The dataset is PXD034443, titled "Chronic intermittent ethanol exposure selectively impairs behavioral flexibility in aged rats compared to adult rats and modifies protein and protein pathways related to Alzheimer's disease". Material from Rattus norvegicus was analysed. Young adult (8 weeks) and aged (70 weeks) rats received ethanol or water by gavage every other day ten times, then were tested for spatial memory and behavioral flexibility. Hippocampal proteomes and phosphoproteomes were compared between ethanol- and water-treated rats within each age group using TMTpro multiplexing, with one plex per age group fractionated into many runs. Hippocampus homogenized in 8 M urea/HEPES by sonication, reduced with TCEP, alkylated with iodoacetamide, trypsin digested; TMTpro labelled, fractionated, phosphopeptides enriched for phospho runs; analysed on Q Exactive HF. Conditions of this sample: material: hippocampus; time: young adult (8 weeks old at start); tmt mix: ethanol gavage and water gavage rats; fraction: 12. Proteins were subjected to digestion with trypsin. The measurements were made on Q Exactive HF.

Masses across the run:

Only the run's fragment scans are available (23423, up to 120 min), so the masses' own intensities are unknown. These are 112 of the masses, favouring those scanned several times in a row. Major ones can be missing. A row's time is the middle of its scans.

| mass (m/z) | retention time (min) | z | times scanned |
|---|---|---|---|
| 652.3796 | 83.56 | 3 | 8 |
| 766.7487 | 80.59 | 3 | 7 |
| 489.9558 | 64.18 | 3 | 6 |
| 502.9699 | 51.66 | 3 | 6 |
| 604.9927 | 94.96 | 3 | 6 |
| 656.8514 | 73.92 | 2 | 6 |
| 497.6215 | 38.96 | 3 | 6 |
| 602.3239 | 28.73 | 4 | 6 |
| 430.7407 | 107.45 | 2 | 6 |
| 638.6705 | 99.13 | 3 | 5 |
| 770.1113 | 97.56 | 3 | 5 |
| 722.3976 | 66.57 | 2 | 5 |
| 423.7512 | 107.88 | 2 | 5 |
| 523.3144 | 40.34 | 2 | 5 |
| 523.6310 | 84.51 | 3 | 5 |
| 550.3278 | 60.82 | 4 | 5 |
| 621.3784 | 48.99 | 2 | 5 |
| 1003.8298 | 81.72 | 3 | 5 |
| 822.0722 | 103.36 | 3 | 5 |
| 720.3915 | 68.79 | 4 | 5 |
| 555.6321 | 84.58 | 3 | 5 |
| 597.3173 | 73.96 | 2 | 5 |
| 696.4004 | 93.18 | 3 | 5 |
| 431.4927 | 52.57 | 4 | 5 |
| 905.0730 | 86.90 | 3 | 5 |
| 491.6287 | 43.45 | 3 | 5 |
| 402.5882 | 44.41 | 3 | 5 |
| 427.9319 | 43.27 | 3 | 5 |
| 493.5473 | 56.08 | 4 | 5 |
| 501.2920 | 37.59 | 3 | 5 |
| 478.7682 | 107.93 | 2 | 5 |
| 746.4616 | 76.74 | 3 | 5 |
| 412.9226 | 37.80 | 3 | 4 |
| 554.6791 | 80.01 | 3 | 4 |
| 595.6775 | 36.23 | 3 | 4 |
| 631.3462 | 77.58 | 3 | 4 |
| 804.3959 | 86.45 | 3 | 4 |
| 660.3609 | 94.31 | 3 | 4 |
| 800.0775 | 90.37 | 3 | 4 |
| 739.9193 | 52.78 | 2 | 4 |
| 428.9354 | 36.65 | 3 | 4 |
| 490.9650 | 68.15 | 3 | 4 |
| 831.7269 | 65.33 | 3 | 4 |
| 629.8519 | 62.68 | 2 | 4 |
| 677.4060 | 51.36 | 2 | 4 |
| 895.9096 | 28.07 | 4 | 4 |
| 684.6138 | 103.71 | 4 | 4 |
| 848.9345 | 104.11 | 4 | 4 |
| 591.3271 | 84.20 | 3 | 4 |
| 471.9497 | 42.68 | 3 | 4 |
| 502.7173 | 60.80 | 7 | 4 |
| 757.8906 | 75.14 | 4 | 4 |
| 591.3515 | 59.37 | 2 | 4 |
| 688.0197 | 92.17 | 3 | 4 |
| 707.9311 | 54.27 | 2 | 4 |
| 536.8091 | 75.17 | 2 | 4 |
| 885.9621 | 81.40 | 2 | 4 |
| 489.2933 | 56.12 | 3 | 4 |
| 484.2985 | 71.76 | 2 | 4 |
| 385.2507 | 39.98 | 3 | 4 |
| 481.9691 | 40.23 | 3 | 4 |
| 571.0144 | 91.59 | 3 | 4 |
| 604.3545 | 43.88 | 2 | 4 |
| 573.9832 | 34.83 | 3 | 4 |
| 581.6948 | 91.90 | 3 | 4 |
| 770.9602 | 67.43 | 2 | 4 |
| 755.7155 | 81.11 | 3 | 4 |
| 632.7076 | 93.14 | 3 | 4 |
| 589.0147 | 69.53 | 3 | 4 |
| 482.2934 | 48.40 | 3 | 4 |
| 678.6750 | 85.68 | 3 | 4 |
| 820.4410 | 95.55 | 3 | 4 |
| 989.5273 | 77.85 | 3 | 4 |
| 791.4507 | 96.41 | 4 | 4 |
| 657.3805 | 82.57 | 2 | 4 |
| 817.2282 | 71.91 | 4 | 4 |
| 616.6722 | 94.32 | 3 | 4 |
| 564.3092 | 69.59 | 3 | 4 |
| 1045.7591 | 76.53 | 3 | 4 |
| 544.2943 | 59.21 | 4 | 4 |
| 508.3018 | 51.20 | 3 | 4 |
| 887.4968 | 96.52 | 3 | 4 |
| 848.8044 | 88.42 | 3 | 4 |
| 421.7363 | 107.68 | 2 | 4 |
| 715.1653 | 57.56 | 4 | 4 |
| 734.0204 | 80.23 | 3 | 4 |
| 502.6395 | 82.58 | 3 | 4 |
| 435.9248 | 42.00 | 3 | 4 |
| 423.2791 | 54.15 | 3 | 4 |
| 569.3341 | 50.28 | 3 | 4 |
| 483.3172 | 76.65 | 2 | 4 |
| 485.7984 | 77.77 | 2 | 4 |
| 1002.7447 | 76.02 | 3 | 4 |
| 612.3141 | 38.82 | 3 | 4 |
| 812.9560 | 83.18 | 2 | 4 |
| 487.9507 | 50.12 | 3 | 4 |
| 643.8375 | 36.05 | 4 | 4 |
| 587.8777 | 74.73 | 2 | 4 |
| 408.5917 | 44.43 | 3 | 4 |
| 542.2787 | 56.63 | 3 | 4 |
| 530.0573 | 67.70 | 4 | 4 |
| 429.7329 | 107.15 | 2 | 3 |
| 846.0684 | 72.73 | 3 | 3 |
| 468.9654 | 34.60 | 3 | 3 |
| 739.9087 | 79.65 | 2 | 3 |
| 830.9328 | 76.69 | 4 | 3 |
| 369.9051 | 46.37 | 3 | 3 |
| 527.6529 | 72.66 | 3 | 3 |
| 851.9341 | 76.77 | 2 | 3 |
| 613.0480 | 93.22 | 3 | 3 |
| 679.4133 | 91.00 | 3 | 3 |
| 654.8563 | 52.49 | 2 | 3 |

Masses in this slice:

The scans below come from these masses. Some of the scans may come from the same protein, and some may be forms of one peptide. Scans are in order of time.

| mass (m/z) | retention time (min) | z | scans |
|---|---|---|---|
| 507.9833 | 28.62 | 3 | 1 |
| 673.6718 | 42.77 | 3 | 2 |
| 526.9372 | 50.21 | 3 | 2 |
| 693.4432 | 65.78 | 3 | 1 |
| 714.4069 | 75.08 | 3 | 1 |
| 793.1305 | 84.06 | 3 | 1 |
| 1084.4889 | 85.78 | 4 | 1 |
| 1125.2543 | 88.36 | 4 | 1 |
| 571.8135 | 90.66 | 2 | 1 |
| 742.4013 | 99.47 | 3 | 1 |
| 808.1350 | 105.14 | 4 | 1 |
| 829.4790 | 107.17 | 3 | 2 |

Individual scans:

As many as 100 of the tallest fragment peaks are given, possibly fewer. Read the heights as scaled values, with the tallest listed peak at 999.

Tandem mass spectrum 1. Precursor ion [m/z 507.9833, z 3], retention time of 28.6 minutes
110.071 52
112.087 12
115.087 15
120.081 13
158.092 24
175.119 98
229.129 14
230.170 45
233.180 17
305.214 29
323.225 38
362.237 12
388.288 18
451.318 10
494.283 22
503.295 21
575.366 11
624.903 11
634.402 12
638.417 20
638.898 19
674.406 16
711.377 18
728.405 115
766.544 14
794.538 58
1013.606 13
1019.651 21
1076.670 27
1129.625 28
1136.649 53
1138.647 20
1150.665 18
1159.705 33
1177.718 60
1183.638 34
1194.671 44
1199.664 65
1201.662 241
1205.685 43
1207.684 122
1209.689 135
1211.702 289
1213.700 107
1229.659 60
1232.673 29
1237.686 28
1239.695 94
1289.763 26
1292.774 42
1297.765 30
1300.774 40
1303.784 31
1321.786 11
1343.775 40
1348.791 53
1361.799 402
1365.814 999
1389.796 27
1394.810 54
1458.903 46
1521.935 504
Proposed sequence: [TMTpro]-GK[TMTpro]PQGTVAR (confidence 0.90)
Source protein: Large ribosomal subunit protein uL16 (Rpl10, Q6PDV7)
Peak assignments:
imm(R-NH3) 112.09
y1-NH3+ 158.09
y1+ 175.12
y2-NH3+ 229.13
whole tag 305.21
b1+ 362.24
y5+ 503.30
b7++ 638.90
y7-NH3+ 711.38
y7+ 728.41
a2+ 766.54
b2+ 794.54
b4+ 1019.65
b5+ 1076.67
b6-H2O+ 1159.71
b6+ 1177.72
prec+ 1521.94

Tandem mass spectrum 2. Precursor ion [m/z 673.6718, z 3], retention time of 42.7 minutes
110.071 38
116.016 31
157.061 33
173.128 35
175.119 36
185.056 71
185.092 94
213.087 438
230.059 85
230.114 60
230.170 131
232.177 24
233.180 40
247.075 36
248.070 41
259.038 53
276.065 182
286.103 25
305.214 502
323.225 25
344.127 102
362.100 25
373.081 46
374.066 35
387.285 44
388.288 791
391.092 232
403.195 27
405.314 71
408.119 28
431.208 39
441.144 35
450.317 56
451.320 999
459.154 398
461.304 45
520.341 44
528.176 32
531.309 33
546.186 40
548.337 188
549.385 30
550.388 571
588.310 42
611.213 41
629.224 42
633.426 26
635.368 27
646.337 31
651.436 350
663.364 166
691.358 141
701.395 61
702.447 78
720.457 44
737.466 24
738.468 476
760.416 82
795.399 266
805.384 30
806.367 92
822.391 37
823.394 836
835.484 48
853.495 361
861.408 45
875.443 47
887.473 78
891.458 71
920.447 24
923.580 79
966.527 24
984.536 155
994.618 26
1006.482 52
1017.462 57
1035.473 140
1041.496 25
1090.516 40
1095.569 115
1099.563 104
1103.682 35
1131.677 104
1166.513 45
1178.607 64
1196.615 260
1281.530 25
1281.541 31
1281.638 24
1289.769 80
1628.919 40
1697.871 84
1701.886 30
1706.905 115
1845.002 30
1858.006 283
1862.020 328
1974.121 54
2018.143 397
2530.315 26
Proposed sequence: C[Carbamidomethyl]DDK[TMTpro]PDMDSTVK[TMTpro] (confidence 0.99)
Source protein: Elongator complex protein 1 (Elp1, Q8VHU4)
Peak assignments:
int PD-CO 185.09
int PD 213.09
int DM 247.08
a2+ 248.07
b2+ 276.07
whole tag 305.21
int PDM 344.13
int DMD 362.10
b3-H2O+ 373.08
b3+ 391.09
b4-H2O++ 403.20
y1+ 451.32
int PDMD 459.15
int DK[TMTpro]-CO 520.34
int PDMDS 546.19
int DK[TMTpro] 548.34
y2+ 550.39
y3-H2O+ 633.43
y3+ 651.44
int DDK[TMTpro] 663.36
y4-H2O+ 720.46
y4+ 738.47
int DDK[TMTpro]P 760.42
a4+ 795.40
b4-H2O+ 805.38
b4-NH3+ 806.37
b4+ 823.39
y5-H2O+ 835.48
y5+ 853.50
b5+ 920.45
y6-H2O+ 966.53
y6+ 984.54
b6-H2O+ 1017.46
b6+ 1035.47
y7+ 1099.56
b7+ 1166.51
y8-H2O+ 1178.61
y8+ 1196.62
b8+ 1281.54
y9+ 1628.92

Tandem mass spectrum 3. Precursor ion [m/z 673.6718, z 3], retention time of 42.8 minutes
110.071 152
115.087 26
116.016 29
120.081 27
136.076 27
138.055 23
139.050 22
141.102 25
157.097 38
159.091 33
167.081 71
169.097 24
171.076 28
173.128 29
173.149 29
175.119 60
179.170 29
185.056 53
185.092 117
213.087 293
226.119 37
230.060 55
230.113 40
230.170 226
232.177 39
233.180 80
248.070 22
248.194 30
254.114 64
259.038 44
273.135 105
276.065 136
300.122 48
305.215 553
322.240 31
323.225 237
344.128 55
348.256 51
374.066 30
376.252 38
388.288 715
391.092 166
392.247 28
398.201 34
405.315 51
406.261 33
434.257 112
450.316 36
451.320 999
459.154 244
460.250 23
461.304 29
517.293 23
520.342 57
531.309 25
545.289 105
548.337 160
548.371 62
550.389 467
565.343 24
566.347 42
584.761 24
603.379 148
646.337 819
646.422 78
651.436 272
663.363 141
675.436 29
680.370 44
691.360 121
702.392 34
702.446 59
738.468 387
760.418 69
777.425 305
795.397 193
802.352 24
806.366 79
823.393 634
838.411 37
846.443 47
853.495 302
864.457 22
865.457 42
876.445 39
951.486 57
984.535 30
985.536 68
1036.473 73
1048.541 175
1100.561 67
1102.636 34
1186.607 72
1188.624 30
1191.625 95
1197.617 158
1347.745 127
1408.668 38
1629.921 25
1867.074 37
Same precursor as scan 2 and at about the same time. The peaks in common include scan 2's b3+, b4+, y1+, y2+, y3+, y4+, y5+ and y6+.
Proposed sequence: C[Carbamidomethyl]DDK[TMTpro]PDMDSTVK[TMTpro] (confidence 0.99)
Source protein: Elongator complex protein 1 (Elp1, Q8VHU4)
Peak assignments:
a2+ 248.07
b2+ 276.07
whole tag 305.22
int PDM 344.13
b3+ 391.09
y1+ 451.32
int PDMD 459.15
y2+ 550.39
y3+ 651.44
int DDK[TMTpro] 663.36
y4+ 738.47
int DDK[TMTpro]P 760.42
a4+ 795.40
b4-NH3+ 806.37
b4+ 823.39
y5+ 853.50
y6+ 984.54

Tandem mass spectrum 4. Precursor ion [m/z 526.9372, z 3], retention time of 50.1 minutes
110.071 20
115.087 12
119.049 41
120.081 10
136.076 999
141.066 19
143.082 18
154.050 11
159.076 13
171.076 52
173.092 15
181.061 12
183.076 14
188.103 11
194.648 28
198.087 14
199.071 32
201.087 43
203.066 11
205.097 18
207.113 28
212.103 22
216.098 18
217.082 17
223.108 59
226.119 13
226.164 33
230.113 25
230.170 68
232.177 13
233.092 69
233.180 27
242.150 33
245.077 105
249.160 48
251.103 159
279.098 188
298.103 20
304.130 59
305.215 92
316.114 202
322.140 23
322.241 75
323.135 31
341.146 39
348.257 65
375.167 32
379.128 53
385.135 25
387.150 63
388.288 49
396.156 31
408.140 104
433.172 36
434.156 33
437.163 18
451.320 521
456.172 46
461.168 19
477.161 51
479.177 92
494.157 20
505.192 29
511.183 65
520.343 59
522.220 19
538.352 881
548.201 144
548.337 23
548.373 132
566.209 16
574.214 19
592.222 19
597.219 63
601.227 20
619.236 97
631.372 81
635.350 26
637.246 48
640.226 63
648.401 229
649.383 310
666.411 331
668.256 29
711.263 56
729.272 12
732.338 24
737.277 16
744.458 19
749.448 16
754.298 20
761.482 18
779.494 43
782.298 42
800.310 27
Proposed sequence: YDEAASYIQSK[TMTpro] (confidence 0.99)
Source protein: Guanine nucleotide-binding protein G(i) subunit alpha-2 (Gnai2, P04897)
Peak assignments:
int AA-CO 115.09
imm(Y) 136.08
int AS-H2O 141.07
int AA 143.08
int AS 159.08
int EA-CO 173.09
int EA-H2O 183.08
int QS-CO 188.10
int QS-H2O 198.09
int EA 201.09
int AAS-H2O 212.10
int QS 216.10
int DE-CO 217.08
y1++ 226.16
int AAS 230.11
int IQ 242.15
int DE 245.08
a2+ 251.10
b2+ 279.10
int DEA-H2O 298.10
int ASY-H2O 304.13
whole tag 305.22
int DEA 316.11
int ASY 322.14
int DEAA 387.15
b3+ 408.14
y1+ 451.32
b4-H2O+ 461.17
b4+ 479.18
y2-H2O+ 520.34
y2+ 538.35
b6-H2O+ 619.24
b6+ 637.25
y3-H2O+ 648.40
y3-NH3+ 649.38
y3+ 666.41
y4-H2O+ 761.48
y4+ 779.49
b7-H2O+ 782.30
b7+ 800.31

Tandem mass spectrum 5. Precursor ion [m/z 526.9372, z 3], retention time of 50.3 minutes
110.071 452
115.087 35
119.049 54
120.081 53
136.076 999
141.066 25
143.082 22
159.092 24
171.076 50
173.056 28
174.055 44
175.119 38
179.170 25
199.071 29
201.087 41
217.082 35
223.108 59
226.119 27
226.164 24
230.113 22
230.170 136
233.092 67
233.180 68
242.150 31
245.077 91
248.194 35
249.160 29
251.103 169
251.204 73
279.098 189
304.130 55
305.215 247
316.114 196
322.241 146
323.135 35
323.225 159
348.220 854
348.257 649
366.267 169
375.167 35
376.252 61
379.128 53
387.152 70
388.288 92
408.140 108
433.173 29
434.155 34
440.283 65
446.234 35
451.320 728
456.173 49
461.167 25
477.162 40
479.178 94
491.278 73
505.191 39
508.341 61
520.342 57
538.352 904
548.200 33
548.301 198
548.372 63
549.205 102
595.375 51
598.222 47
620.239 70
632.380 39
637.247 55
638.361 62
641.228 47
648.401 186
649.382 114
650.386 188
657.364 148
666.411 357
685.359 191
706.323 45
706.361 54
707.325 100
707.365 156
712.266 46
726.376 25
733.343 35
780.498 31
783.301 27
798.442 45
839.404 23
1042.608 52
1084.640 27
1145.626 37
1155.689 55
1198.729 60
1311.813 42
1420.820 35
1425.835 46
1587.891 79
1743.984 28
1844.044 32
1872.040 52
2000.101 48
The same precursor as scan 4 and at about the same time. The peaks in common include that scan's b2+, b3+, b4+, b6+, y1+, y1++, y2+ and y3+.
Proposed sequence: YDEAASYIQSK[TMTpro] (confidence 0.99)
Source protein: Guanine nucleotide-binding protein G(i) subunit alpha-2 (Gnai2, P04897)
Peak assignments:
imm(Y) 136.08
y1++ 226.16
int AAS 230.11
a2+ 251.10
b2+ 279.10
whole tag 305.22
int DEA 316.11
int DEAA 387.15
b3+ 408.14
y1+ 451.32
b4-H2O+ 461.17
b4+ 479.18
y2-H2O+ 520.34
y2+ 538.35
b6+ 637.25
y3-H2O+ 648.40
y3-NH3+ 649.38
y3+ 666.41

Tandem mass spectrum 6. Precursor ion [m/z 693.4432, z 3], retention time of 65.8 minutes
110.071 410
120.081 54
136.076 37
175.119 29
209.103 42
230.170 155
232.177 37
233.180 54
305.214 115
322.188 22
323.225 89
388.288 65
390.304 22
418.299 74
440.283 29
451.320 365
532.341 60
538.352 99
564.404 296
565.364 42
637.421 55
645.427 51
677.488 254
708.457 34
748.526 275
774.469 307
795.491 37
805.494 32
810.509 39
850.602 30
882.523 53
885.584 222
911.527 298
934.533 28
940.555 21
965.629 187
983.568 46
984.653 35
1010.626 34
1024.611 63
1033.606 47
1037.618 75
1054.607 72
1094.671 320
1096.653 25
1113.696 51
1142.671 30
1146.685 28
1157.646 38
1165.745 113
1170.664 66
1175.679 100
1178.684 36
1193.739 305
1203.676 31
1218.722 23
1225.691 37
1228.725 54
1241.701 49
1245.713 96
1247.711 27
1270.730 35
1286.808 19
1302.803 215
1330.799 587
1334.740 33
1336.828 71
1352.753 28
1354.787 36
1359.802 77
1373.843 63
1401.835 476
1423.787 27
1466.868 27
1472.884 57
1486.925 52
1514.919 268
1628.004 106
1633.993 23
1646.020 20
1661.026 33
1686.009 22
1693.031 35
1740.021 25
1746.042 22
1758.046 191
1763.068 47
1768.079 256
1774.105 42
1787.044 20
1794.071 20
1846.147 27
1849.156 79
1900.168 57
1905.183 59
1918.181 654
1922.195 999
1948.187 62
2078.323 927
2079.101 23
Proposed sequence: [TMTpro]-LK[TMTpro]DEVHAILK[TMTpro] (confidence 0.99)
Source protein: Elongator complex protein 1 (Elp1, Q8VHU4)
Peak assignments:
imm(H) 110.07
whole tag 305.21
int HAI 322.19
a1+ 390.30
b1+ 418.30
y1+ 451.32
y2+ 564.40
y3+ 677.49
y4+ 748.53
b9-H2O++ 805.49
b2+ 850.60
y5+ 885.58
b3+ 965.63
y6+ 984.65
b4+ 1094.67
y7+ 1113.70
a5+ 1165.75
b5+ 1193.74
y8+ 1228.73
a6+ 1302.80
b6+ 1330.80
a7+ 1373.84
b7+ 1401.84
a8+ 1486.93
b8+ 1514.92
b9+ 1628.00
y9+ 1661.03
prec+ 2078.32

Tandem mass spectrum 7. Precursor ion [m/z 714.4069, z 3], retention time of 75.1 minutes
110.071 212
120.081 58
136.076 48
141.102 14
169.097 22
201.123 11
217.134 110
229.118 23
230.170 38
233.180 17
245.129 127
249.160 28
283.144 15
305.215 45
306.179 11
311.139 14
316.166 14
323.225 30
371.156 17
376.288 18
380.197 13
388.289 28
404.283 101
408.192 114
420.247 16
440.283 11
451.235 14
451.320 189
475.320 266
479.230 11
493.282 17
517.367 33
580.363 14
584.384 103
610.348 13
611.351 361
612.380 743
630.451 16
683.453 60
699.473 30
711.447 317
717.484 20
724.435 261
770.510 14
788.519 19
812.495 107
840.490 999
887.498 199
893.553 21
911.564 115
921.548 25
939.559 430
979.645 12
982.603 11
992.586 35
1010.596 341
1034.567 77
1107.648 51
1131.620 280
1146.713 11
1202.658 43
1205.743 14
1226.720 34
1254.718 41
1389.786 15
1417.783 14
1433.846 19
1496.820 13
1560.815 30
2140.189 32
Proposed sequence: [TMTpro]-VAHVEVAPFYIC[Carbamidomethyl]K[TMTpro] (confidence 0.99)
Source protein: Solute carrier family 53 member 1 (Xpr1, A0A8I6GL93)
Peak assignments:
imm(H) 110.07
imm(F) 120.08
imm(Y) 136.08
int AP-CO 141.10
int AP 169.10
int VE-CO 201.12
int PF-CO 217.13
int VE 229.12
int PF 245.13
int FY-CO 283.14
whole tag 305.22
y2++ 306.18
int FY 311.14
int APF 316.17
a1+ 376.29
b1+ 404.28
int PFY 408.19
y1+ 451.32
b2+ 475.32
int APFY 479.23
a3+ 584.38
y2+ 611.35
b3+ 612.38
a4+ 683.45
b4+ 711.45
y3+ 724.44
a5+ 812.50
b5+ 840.49
y4+ 887.50
a6+ 911.56
b6-H2O+ 921.55
b6+ 939.56
a7+ 982.60
b7-H2O+ 992.59
b7+ 1010.60
y5+ 1034.57
b8+ 1107.65
y6+ 1131.62
y7+ 1202.66
a9+ 1226.72
b9+ 1254.72
a10+ 1389.79
b10+ 1417.78

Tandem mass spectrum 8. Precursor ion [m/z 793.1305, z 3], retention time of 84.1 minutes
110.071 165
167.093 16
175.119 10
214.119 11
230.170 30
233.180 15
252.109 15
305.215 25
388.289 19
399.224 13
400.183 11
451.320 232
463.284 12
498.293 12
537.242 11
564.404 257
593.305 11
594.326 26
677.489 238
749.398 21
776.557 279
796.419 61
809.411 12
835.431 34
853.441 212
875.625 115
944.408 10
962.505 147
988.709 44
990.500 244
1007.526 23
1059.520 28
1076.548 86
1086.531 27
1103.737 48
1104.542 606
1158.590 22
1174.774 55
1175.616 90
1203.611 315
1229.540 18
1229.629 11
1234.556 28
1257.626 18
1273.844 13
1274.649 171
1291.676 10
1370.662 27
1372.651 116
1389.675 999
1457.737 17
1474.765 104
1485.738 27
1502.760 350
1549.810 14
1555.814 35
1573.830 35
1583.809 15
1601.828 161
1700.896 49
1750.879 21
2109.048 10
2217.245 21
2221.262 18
Proposed sequence: [TMTpro]-GTMTTGHNVADLVVILK[TMTpro] (confidence 0.99)
Source protein: Interleukin enhancer-binding factor 2 (Ilf2, Q7TP98)
Peak assignments:
imm(H) 110.07
int NV 214.12
int HN 252.11
whole tag 305.22
int VADL 399.22
int NVAD 400.18
y1+ 451.32
b2+ 463.28
y2+ 564.40
b9-H2O++ 593.31
b3+ 594.33
y3+ 677.49
y4+ 776.56
b5+ 796.42
b6-H2O+ 835.43
b6+ 853.44
y5+ 875.63
a7+ 962.51
y6+ 988.71
b7+ 990.50
a8+ 1076.55
b8-H2O+ 1086.53
y7+ 1103.74
b8+ 1104.54
y8+ 1174.77
a9+ 1175.62
b9+ 1203.61
b10-NH3+ 1257.63
y9+ 1273.84
b10+ 1274.65
b11-NH3+ 1372.65
b11+ 1389.68
a12+ 1474.77
b12-NH3+ 1485.74
b12+ 1502.76
a13+ 1573.83
b13-H2O+ 1583.81
b13+ 1601.83
b14+ 1700.90

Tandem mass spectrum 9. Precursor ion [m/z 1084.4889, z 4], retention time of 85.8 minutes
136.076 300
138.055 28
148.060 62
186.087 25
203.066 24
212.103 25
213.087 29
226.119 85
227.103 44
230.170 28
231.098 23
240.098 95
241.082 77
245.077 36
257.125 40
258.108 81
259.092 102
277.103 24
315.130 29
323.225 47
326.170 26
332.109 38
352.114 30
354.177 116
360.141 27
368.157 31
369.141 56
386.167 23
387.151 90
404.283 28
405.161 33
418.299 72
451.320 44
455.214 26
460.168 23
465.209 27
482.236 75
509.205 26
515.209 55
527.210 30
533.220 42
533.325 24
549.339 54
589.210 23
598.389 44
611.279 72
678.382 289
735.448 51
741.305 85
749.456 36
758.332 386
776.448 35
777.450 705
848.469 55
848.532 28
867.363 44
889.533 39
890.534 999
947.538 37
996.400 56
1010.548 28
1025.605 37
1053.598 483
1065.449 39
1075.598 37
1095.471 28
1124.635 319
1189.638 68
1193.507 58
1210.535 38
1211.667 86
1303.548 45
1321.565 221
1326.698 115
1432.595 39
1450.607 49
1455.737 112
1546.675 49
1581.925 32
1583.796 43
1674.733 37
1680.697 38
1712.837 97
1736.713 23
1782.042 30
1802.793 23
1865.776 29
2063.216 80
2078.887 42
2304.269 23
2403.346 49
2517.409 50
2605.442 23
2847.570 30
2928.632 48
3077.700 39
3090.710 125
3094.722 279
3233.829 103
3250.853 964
Proposed sequence: [TMTpro]-LMEVLYASDEQEGQTEEPEVEEQTHDQQPQQQEE (confidence 0.99)
Source protein: Microtubule-associated protein RP/EB family member 2 (Mapre2, Q3B8Q0)
Peak assignments:
imm(Y) 136.08
y1+ 148.06
int GQ 186.09
int SD 203.07
int TE-H2O 213.09
int QP 226.12
int EP 227.10
int TE 231.10
int EQ-H2O 240.10
int DE 245.08
int QQ 257.13
int EQ 258.11
y2-H2O+ 259.09
y2+ 277.10
int QEG 315.13
int PEV 326.17
int SDE 332.11
int QQP 354.18
int TEE 360.14
int QQE-H2O 368.16
int QQE 386.17
y3-H2O+ 387.15
y3+ 405.16
b1+ 418.30
int EPEV 455.21
int SDEQ 460.17
int QQPQ 482.24
y4-H2O+ 515.21
y4+ 533.22
b2+ 549.34
int PQQQE 611.28
b3+ 678.38
y6-NH3+ 741.31
a4+ 749.46
y6+ 758.33
b4+ 777.45
b5+ 890.53
a6+ 1025.61
b6+ 1053.60
y18-H2O++ 1095.47
b7+ 1124.64
b8+ 1211.67
y22-NH3++ 1303.55
b9+ 1326.70
b10+ 1455.74
b11+ 1583.80
b12+ 1712.84
y14-NH3+ 1736.71
y17+ 2078.89

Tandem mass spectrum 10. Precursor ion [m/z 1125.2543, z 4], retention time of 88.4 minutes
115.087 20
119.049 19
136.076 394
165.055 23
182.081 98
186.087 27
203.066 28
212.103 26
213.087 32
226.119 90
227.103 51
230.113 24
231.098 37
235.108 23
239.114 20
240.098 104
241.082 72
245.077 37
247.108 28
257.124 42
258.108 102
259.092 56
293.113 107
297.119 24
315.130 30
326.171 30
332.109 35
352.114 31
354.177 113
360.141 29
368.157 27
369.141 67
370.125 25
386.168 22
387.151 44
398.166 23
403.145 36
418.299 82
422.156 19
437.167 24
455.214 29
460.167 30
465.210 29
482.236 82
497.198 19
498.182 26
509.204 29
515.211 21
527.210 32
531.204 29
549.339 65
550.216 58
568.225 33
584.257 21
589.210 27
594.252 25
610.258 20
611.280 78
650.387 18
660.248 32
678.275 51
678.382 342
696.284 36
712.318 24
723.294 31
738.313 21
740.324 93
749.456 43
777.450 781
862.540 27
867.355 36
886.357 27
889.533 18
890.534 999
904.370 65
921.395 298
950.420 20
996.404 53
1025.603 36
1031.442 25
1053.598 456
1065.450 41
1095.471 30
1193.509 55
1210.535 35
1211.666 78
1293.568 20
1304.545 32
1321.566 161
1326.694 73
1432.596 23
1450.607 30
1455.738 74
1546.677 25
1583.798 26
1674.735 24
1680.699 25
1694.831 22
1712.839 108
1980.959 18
Relative to scan 9, this peptide measures about 163.06 Da heavier. Recurring here: scan 9's b4+, b5+, b6+, b8+, b9+, b10+, b11+ and b12+. Shifted by that mass: scan 9's y3+ to 568.23 (y4+ here), y4+ to 696.28 (y5+ here), y6+ to 921.40 (y7+ here).
Proposed sequence: [TMTpro]-LMEVLYASDEQEGQTEEPEVEEQTHDQQPQQQEEY (confidence 0.90)
Source protein: Microtubule-associated protein RP/EB family member 2 (Mapre2, Q3B8Q0)
Peak assignments:
imm(Y) 136.08
y1+ 182.08
int GQ 186.09
int SD 203.07
int QT-H2O 212.10
int TE-H2O 213.09
int QP 226.12
int EP 227.10
int QT 230.11
int TE 231.10
int YA 235.11
int TH 239.11
int EQ-H2O 240.10
int EE-H2O 241.08
int DE 245.08
int QQ 257.12
int EQ 258.11
int EE 259.09
y2-H2O+ 293.11
int QEG-H2O 297.12
int QEG 315.13
int PEV 326.17
int SDE 332.11
int QQP 354.18
int TEE 360.14
int QQE-H2O 368.16
int EQE-H2O 369.14
int QQE 386.17
int EQE 387.15
int ASDE 403.15
b1+ 418.30
y3-H2O+ 422.16
int YASD 437.17
int EPEV 455.21
int SDEQ 460.17
int QQPQ 482.24
int QQEE 515.21
b2+ 549.34
y4-H2O+ 550.22
y4+ 568.23
int PEVEE 584.26
int PQQQE 611.28
a3+ 650.39
y5-H2O+ 678.28
b3+ 678.38
y5+ 696.28
int PEVEEQ 712.32
int PQQQEE 740.32
a4+ 749.46
b4+ 777.45
a5+ 862.54
b5+ 890.53
y7-NH3+ 904.37
y7+ 921.40
a6+ 1025.60
y8-H2O+ 1031.44
b6+ 1053.60
b8+ 1211.67
b9+ 1326.69
b10+ 1455.74
b11+ 1583.80
b12-H2O+ 1694.83
b12+ 1712.84
b15-H2O+ 1980.96

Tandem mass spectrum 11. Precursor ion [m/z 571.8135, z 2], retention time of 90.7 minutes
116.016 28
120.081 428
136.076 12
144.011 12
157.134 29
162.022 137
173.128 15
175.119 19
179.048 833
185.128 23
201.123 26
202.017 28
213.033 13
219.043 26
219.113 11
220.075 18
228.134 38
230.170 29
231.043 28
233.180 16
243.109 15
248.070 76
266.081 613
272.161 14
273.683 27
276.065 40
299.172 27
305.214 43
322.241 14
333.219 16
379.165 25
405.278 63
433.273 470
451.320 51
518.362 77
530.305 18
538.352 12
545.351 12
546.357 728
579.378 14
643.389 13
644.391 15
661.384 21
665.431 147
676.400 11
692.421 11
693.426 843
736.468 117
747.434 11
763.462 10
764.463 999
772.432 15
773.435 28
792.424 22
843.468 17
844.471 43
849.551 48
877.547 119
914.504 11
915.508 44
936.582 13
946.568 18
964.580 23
Proposed sequence: [TMTpro]-QLFALSC[Carbamidomethyl] (confidence 0.99)
Source protein: Guanine nucleotide-binding protein G(i) subunit alpha-2 (Gnai2, P04897)
Peak assignments:
imm(F) 120.08
int AL-CO 157.13
int LS-CO 173.13
y1+ 179.05
int AL 185.13
int LS 201.12
int FA 219.11
y2-H2O+ 248.07
y2+ 266.08
int ALS 272.16
whole tag 305.21
y3+ 379.17
a1+ 405.28
b1+ 433.27
a2+ 518.36
b2+ 546.36
a3+ 665.43
b3-NH3+ 676.40
b3+ 693.43
a4+ 736.47
b4-NH3+ 747.43
b4+ 764.46
a5+ 849.55
b5+ 877.55
a6+ 936.58
b6-H2O+ 946.57
b6+ 964.58

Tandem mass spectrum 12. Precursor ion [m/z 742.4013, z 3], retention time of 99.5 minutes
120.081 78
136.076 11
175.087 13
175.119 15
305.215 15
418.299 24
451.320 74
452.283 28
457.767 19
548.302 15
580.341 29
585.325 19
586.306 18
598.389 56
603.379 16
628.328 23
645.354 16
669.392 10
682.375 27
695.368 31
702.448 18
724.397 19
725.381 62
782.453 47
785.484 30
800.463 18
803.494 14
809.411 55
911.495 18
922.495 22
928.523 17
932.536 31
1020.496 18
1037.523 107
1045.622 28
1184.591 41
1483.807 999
Proposed sequence: [TMTpro]-FQDNLDFIQW[Oxidation]FK[TMTpro] (confidence 0.90)
Source protein: Microtubule-associated protein RP/EB family member 2 (Mapre2, Q3B8Q0)
Peak assignments:
imm(F) 120.08
whole tag 305.22
y1+ 451.32
b1+ 452.28
b2+ 580.34
y2+ 598.39
b3+ 695.37
y3-H2O+ 782.45
y3+ 800.46
b4+ 809.41
y4-NH3+ 911.50
b5+ 922.50
y4+ 928.52
b6-NH3+ 1020.50
b6+ 1037.52
b7+ 1184.59

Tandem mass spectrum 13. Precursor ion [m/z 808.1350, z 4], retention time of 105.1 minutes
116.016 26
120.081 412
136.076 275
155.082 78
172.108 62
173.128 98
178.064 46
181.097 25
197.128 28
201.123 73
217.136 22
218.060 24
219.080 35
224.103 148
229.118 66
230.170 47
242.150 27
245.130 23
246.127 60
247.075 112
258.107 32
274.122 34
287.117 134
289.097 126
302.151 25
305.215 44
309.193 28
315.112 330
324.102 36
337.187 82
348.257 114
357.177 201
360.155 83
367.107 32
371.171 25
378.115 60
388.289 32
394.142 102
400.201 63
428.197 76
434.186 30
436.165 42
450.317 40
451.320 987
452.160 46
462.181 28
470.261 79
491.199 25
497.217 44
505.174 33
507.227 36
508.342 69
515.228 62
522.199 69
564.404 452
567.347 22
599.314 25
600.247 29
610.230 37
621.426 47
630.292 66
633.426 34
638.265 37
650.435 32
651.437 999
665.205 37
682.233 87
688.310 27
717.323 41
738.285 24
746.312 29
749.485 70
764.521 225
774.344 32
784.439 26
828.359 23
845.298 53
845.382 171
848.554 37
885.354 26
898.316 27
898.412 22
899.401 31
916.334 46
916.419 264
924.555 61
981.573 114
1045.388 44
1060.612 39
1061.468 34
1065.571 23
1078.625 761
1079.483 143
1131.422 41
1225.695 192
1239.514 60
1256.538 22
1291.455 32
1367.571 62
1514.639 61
Proposed sequence: VEQLC[Carbamidomethyl]SGAAYC[Carbamidomethyl]QFMDMLFPGC[Carbamidomethyl]ISLK[TMTpro] (confidence 0.99)
Source protein: Microtubule-associated protein RP/EB family member 2 (Mapre2, Q3B8Q0)
Peak assignments:
imm(F) 120.08
imm(Y) 136.08
int PG 155.08
a2+ 201.12
int ML-CO 217.14
int GC[Carbamidomethyl] 218.06
int MD-CO 219.08
b2+ 229.12
int QL 242.15
int ML 245.13
int LC[Carbamidomethyl]-CO 246.13
int MD 247.08
int EQ 258.11
int LC[Carbamidomethyl] 274.12
int C[Carbamidomethyl]Q 289.10
int FPG 302.15
whole tag 305.22
int PGC[Carbamidomethyl] 315.11
int YC[Carbamidomethyl] 324.10
b3+ 357.18
int MDM 378.12
int FMD 394.14
int PGC[Carbamidomethyl]I 428.20
int C[Carbamidomethyl]QF 436.17
y1+ 451.32
int YC[Carbamidomethyl]Q 452.16
int FPGC[Carbamidomethyl] 462.18
b4+ 470.26
int MDML 491.20
int DMLF 507.23
int PGC[Carbamidomethyl]IS 515.23
int QFMD 522.20
y2+ 564.40
b5+ 630.29
y3-H2O+ 633.43
y3+ 651.44
b6+ 717.32
y4+ 764.52
b7+ 774.34
b8-NH3+ 828.36
b8+ 845.38
b9-H2O+ 898.41
b9-NH3+ 899.40
b9+ 916.42
y5+ 924.56
y6+ 981.57
y7-H2O+ 1060.61
b10-H2O+ 1061.47
y7+ 1078.63
b10+ 1079.48
y8+ 1225.70
b11+ 1239.51
b12+ 1367.57
b13+ 1514.64

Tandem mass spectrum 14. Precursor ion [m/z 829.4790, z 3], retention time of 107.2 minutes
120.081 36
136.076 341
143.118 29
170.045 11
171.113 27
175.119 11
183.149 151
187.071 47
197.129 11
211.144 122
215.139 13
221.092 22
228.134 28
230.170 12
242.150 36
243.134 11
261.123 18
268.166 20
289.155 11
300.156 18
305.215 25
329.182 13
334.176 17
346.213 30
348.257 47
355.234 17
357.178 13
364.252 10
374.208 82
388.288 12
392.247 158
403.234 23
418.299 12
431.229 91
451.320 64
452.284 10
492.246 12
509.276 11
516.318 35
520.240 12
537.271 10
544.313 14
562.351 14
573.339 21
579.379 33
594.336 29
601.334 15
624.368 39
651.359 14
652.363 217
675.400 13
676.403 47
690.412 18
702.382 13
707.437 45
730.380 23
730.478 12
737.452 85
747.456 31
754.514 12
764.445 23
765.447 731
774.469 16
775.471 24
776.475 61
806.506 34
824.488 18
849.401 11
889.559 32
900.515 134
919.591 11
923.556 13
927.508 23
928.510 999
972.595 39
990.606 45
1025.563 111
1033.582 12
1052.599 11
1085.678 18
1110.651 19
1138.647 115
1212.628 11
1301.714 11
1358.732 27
Proposed sequence: not identified

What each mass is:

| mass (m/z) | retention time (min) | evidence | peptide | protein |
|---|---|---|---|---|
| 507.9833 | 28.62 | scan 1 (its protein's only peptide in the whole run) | [TMTpro]-GK[TMTpro]PQGTVAR | Rpl10 (rests on one peptide) |
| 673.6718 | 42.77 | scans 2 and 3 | C[Carbamidomethyl]DDK[TMTpro]PDMDSTVK[TMTpro] | Elp1 |
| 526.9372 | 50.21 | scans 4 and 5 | YDEAASYIQSK[TMTpro] | Gnai2 |
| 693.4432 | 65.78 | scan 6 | [TMTpro]-LK[TMTpro]DEVHAILK[TMTpro] | Elp1 |
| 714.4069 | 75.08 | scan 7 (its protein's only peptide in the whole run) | [TMTpro]-VAHVEVAPFYIC[Carbamidomethyl]K[TMTpro] | Xpr1 (rests on one peptide) |
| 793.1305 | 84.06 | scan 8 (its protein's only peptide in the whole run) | [TMTpro]-GTMTTGHNVADLVVILK[TMTpro] | Ilf2 (rests on one peptide) |
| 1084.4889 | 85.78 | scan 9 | [TMTpro]-LMEVLYASDEQEGQTEEPEVEEQTHDQQPQQQEE | Mapre2 |
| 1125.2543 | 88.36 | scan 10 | [TMTpro]-LMEVLYASDEQEGQTEEPEVEEQTHDQQPQQQEEY | Mapre2 |
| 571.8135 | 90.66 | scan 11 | [TMTpro]-QLFALSC[Carbamidomethyl] | Gnai2 |
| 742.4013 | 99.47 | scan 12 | [TMTpro]-FQDNLDFIQW[Oxidation]FK[TMTpro] | Mapre2 |
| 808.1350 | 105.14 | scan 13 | VEQLC[Carbamidomethyl]SGAAYC[Carbamidomethyl]QFMDMLFPGC[Carbamidomethyl]ISLK[TMTpro] | Mapre2 |
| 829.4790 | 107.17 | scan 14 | unassigned | - |

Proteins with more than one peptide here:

- Scans 2, 3 and 6: 2 peptides of Elongator complex protein 1 (Elp1, Q8VHU4). These scans cover residues 451-462 and 1231-1240 of its 1331 residues.
- Scans 4, 5 and 11: 2 peptides of Guanine nucleotide-binding protein G(i) subunit alpha-2 (Gnai2, P04897). These scans cover residues 106-112 and 297-307 of its 355 residues.
- Scans 9, 10, 12 and 13: 4 peptides of Microtubule-associated protein RP/EB family member 2 (Mapre2, Q3B8Q0). These scans cover residues 77-101, 143-154 and 292-326 of its 326 residues.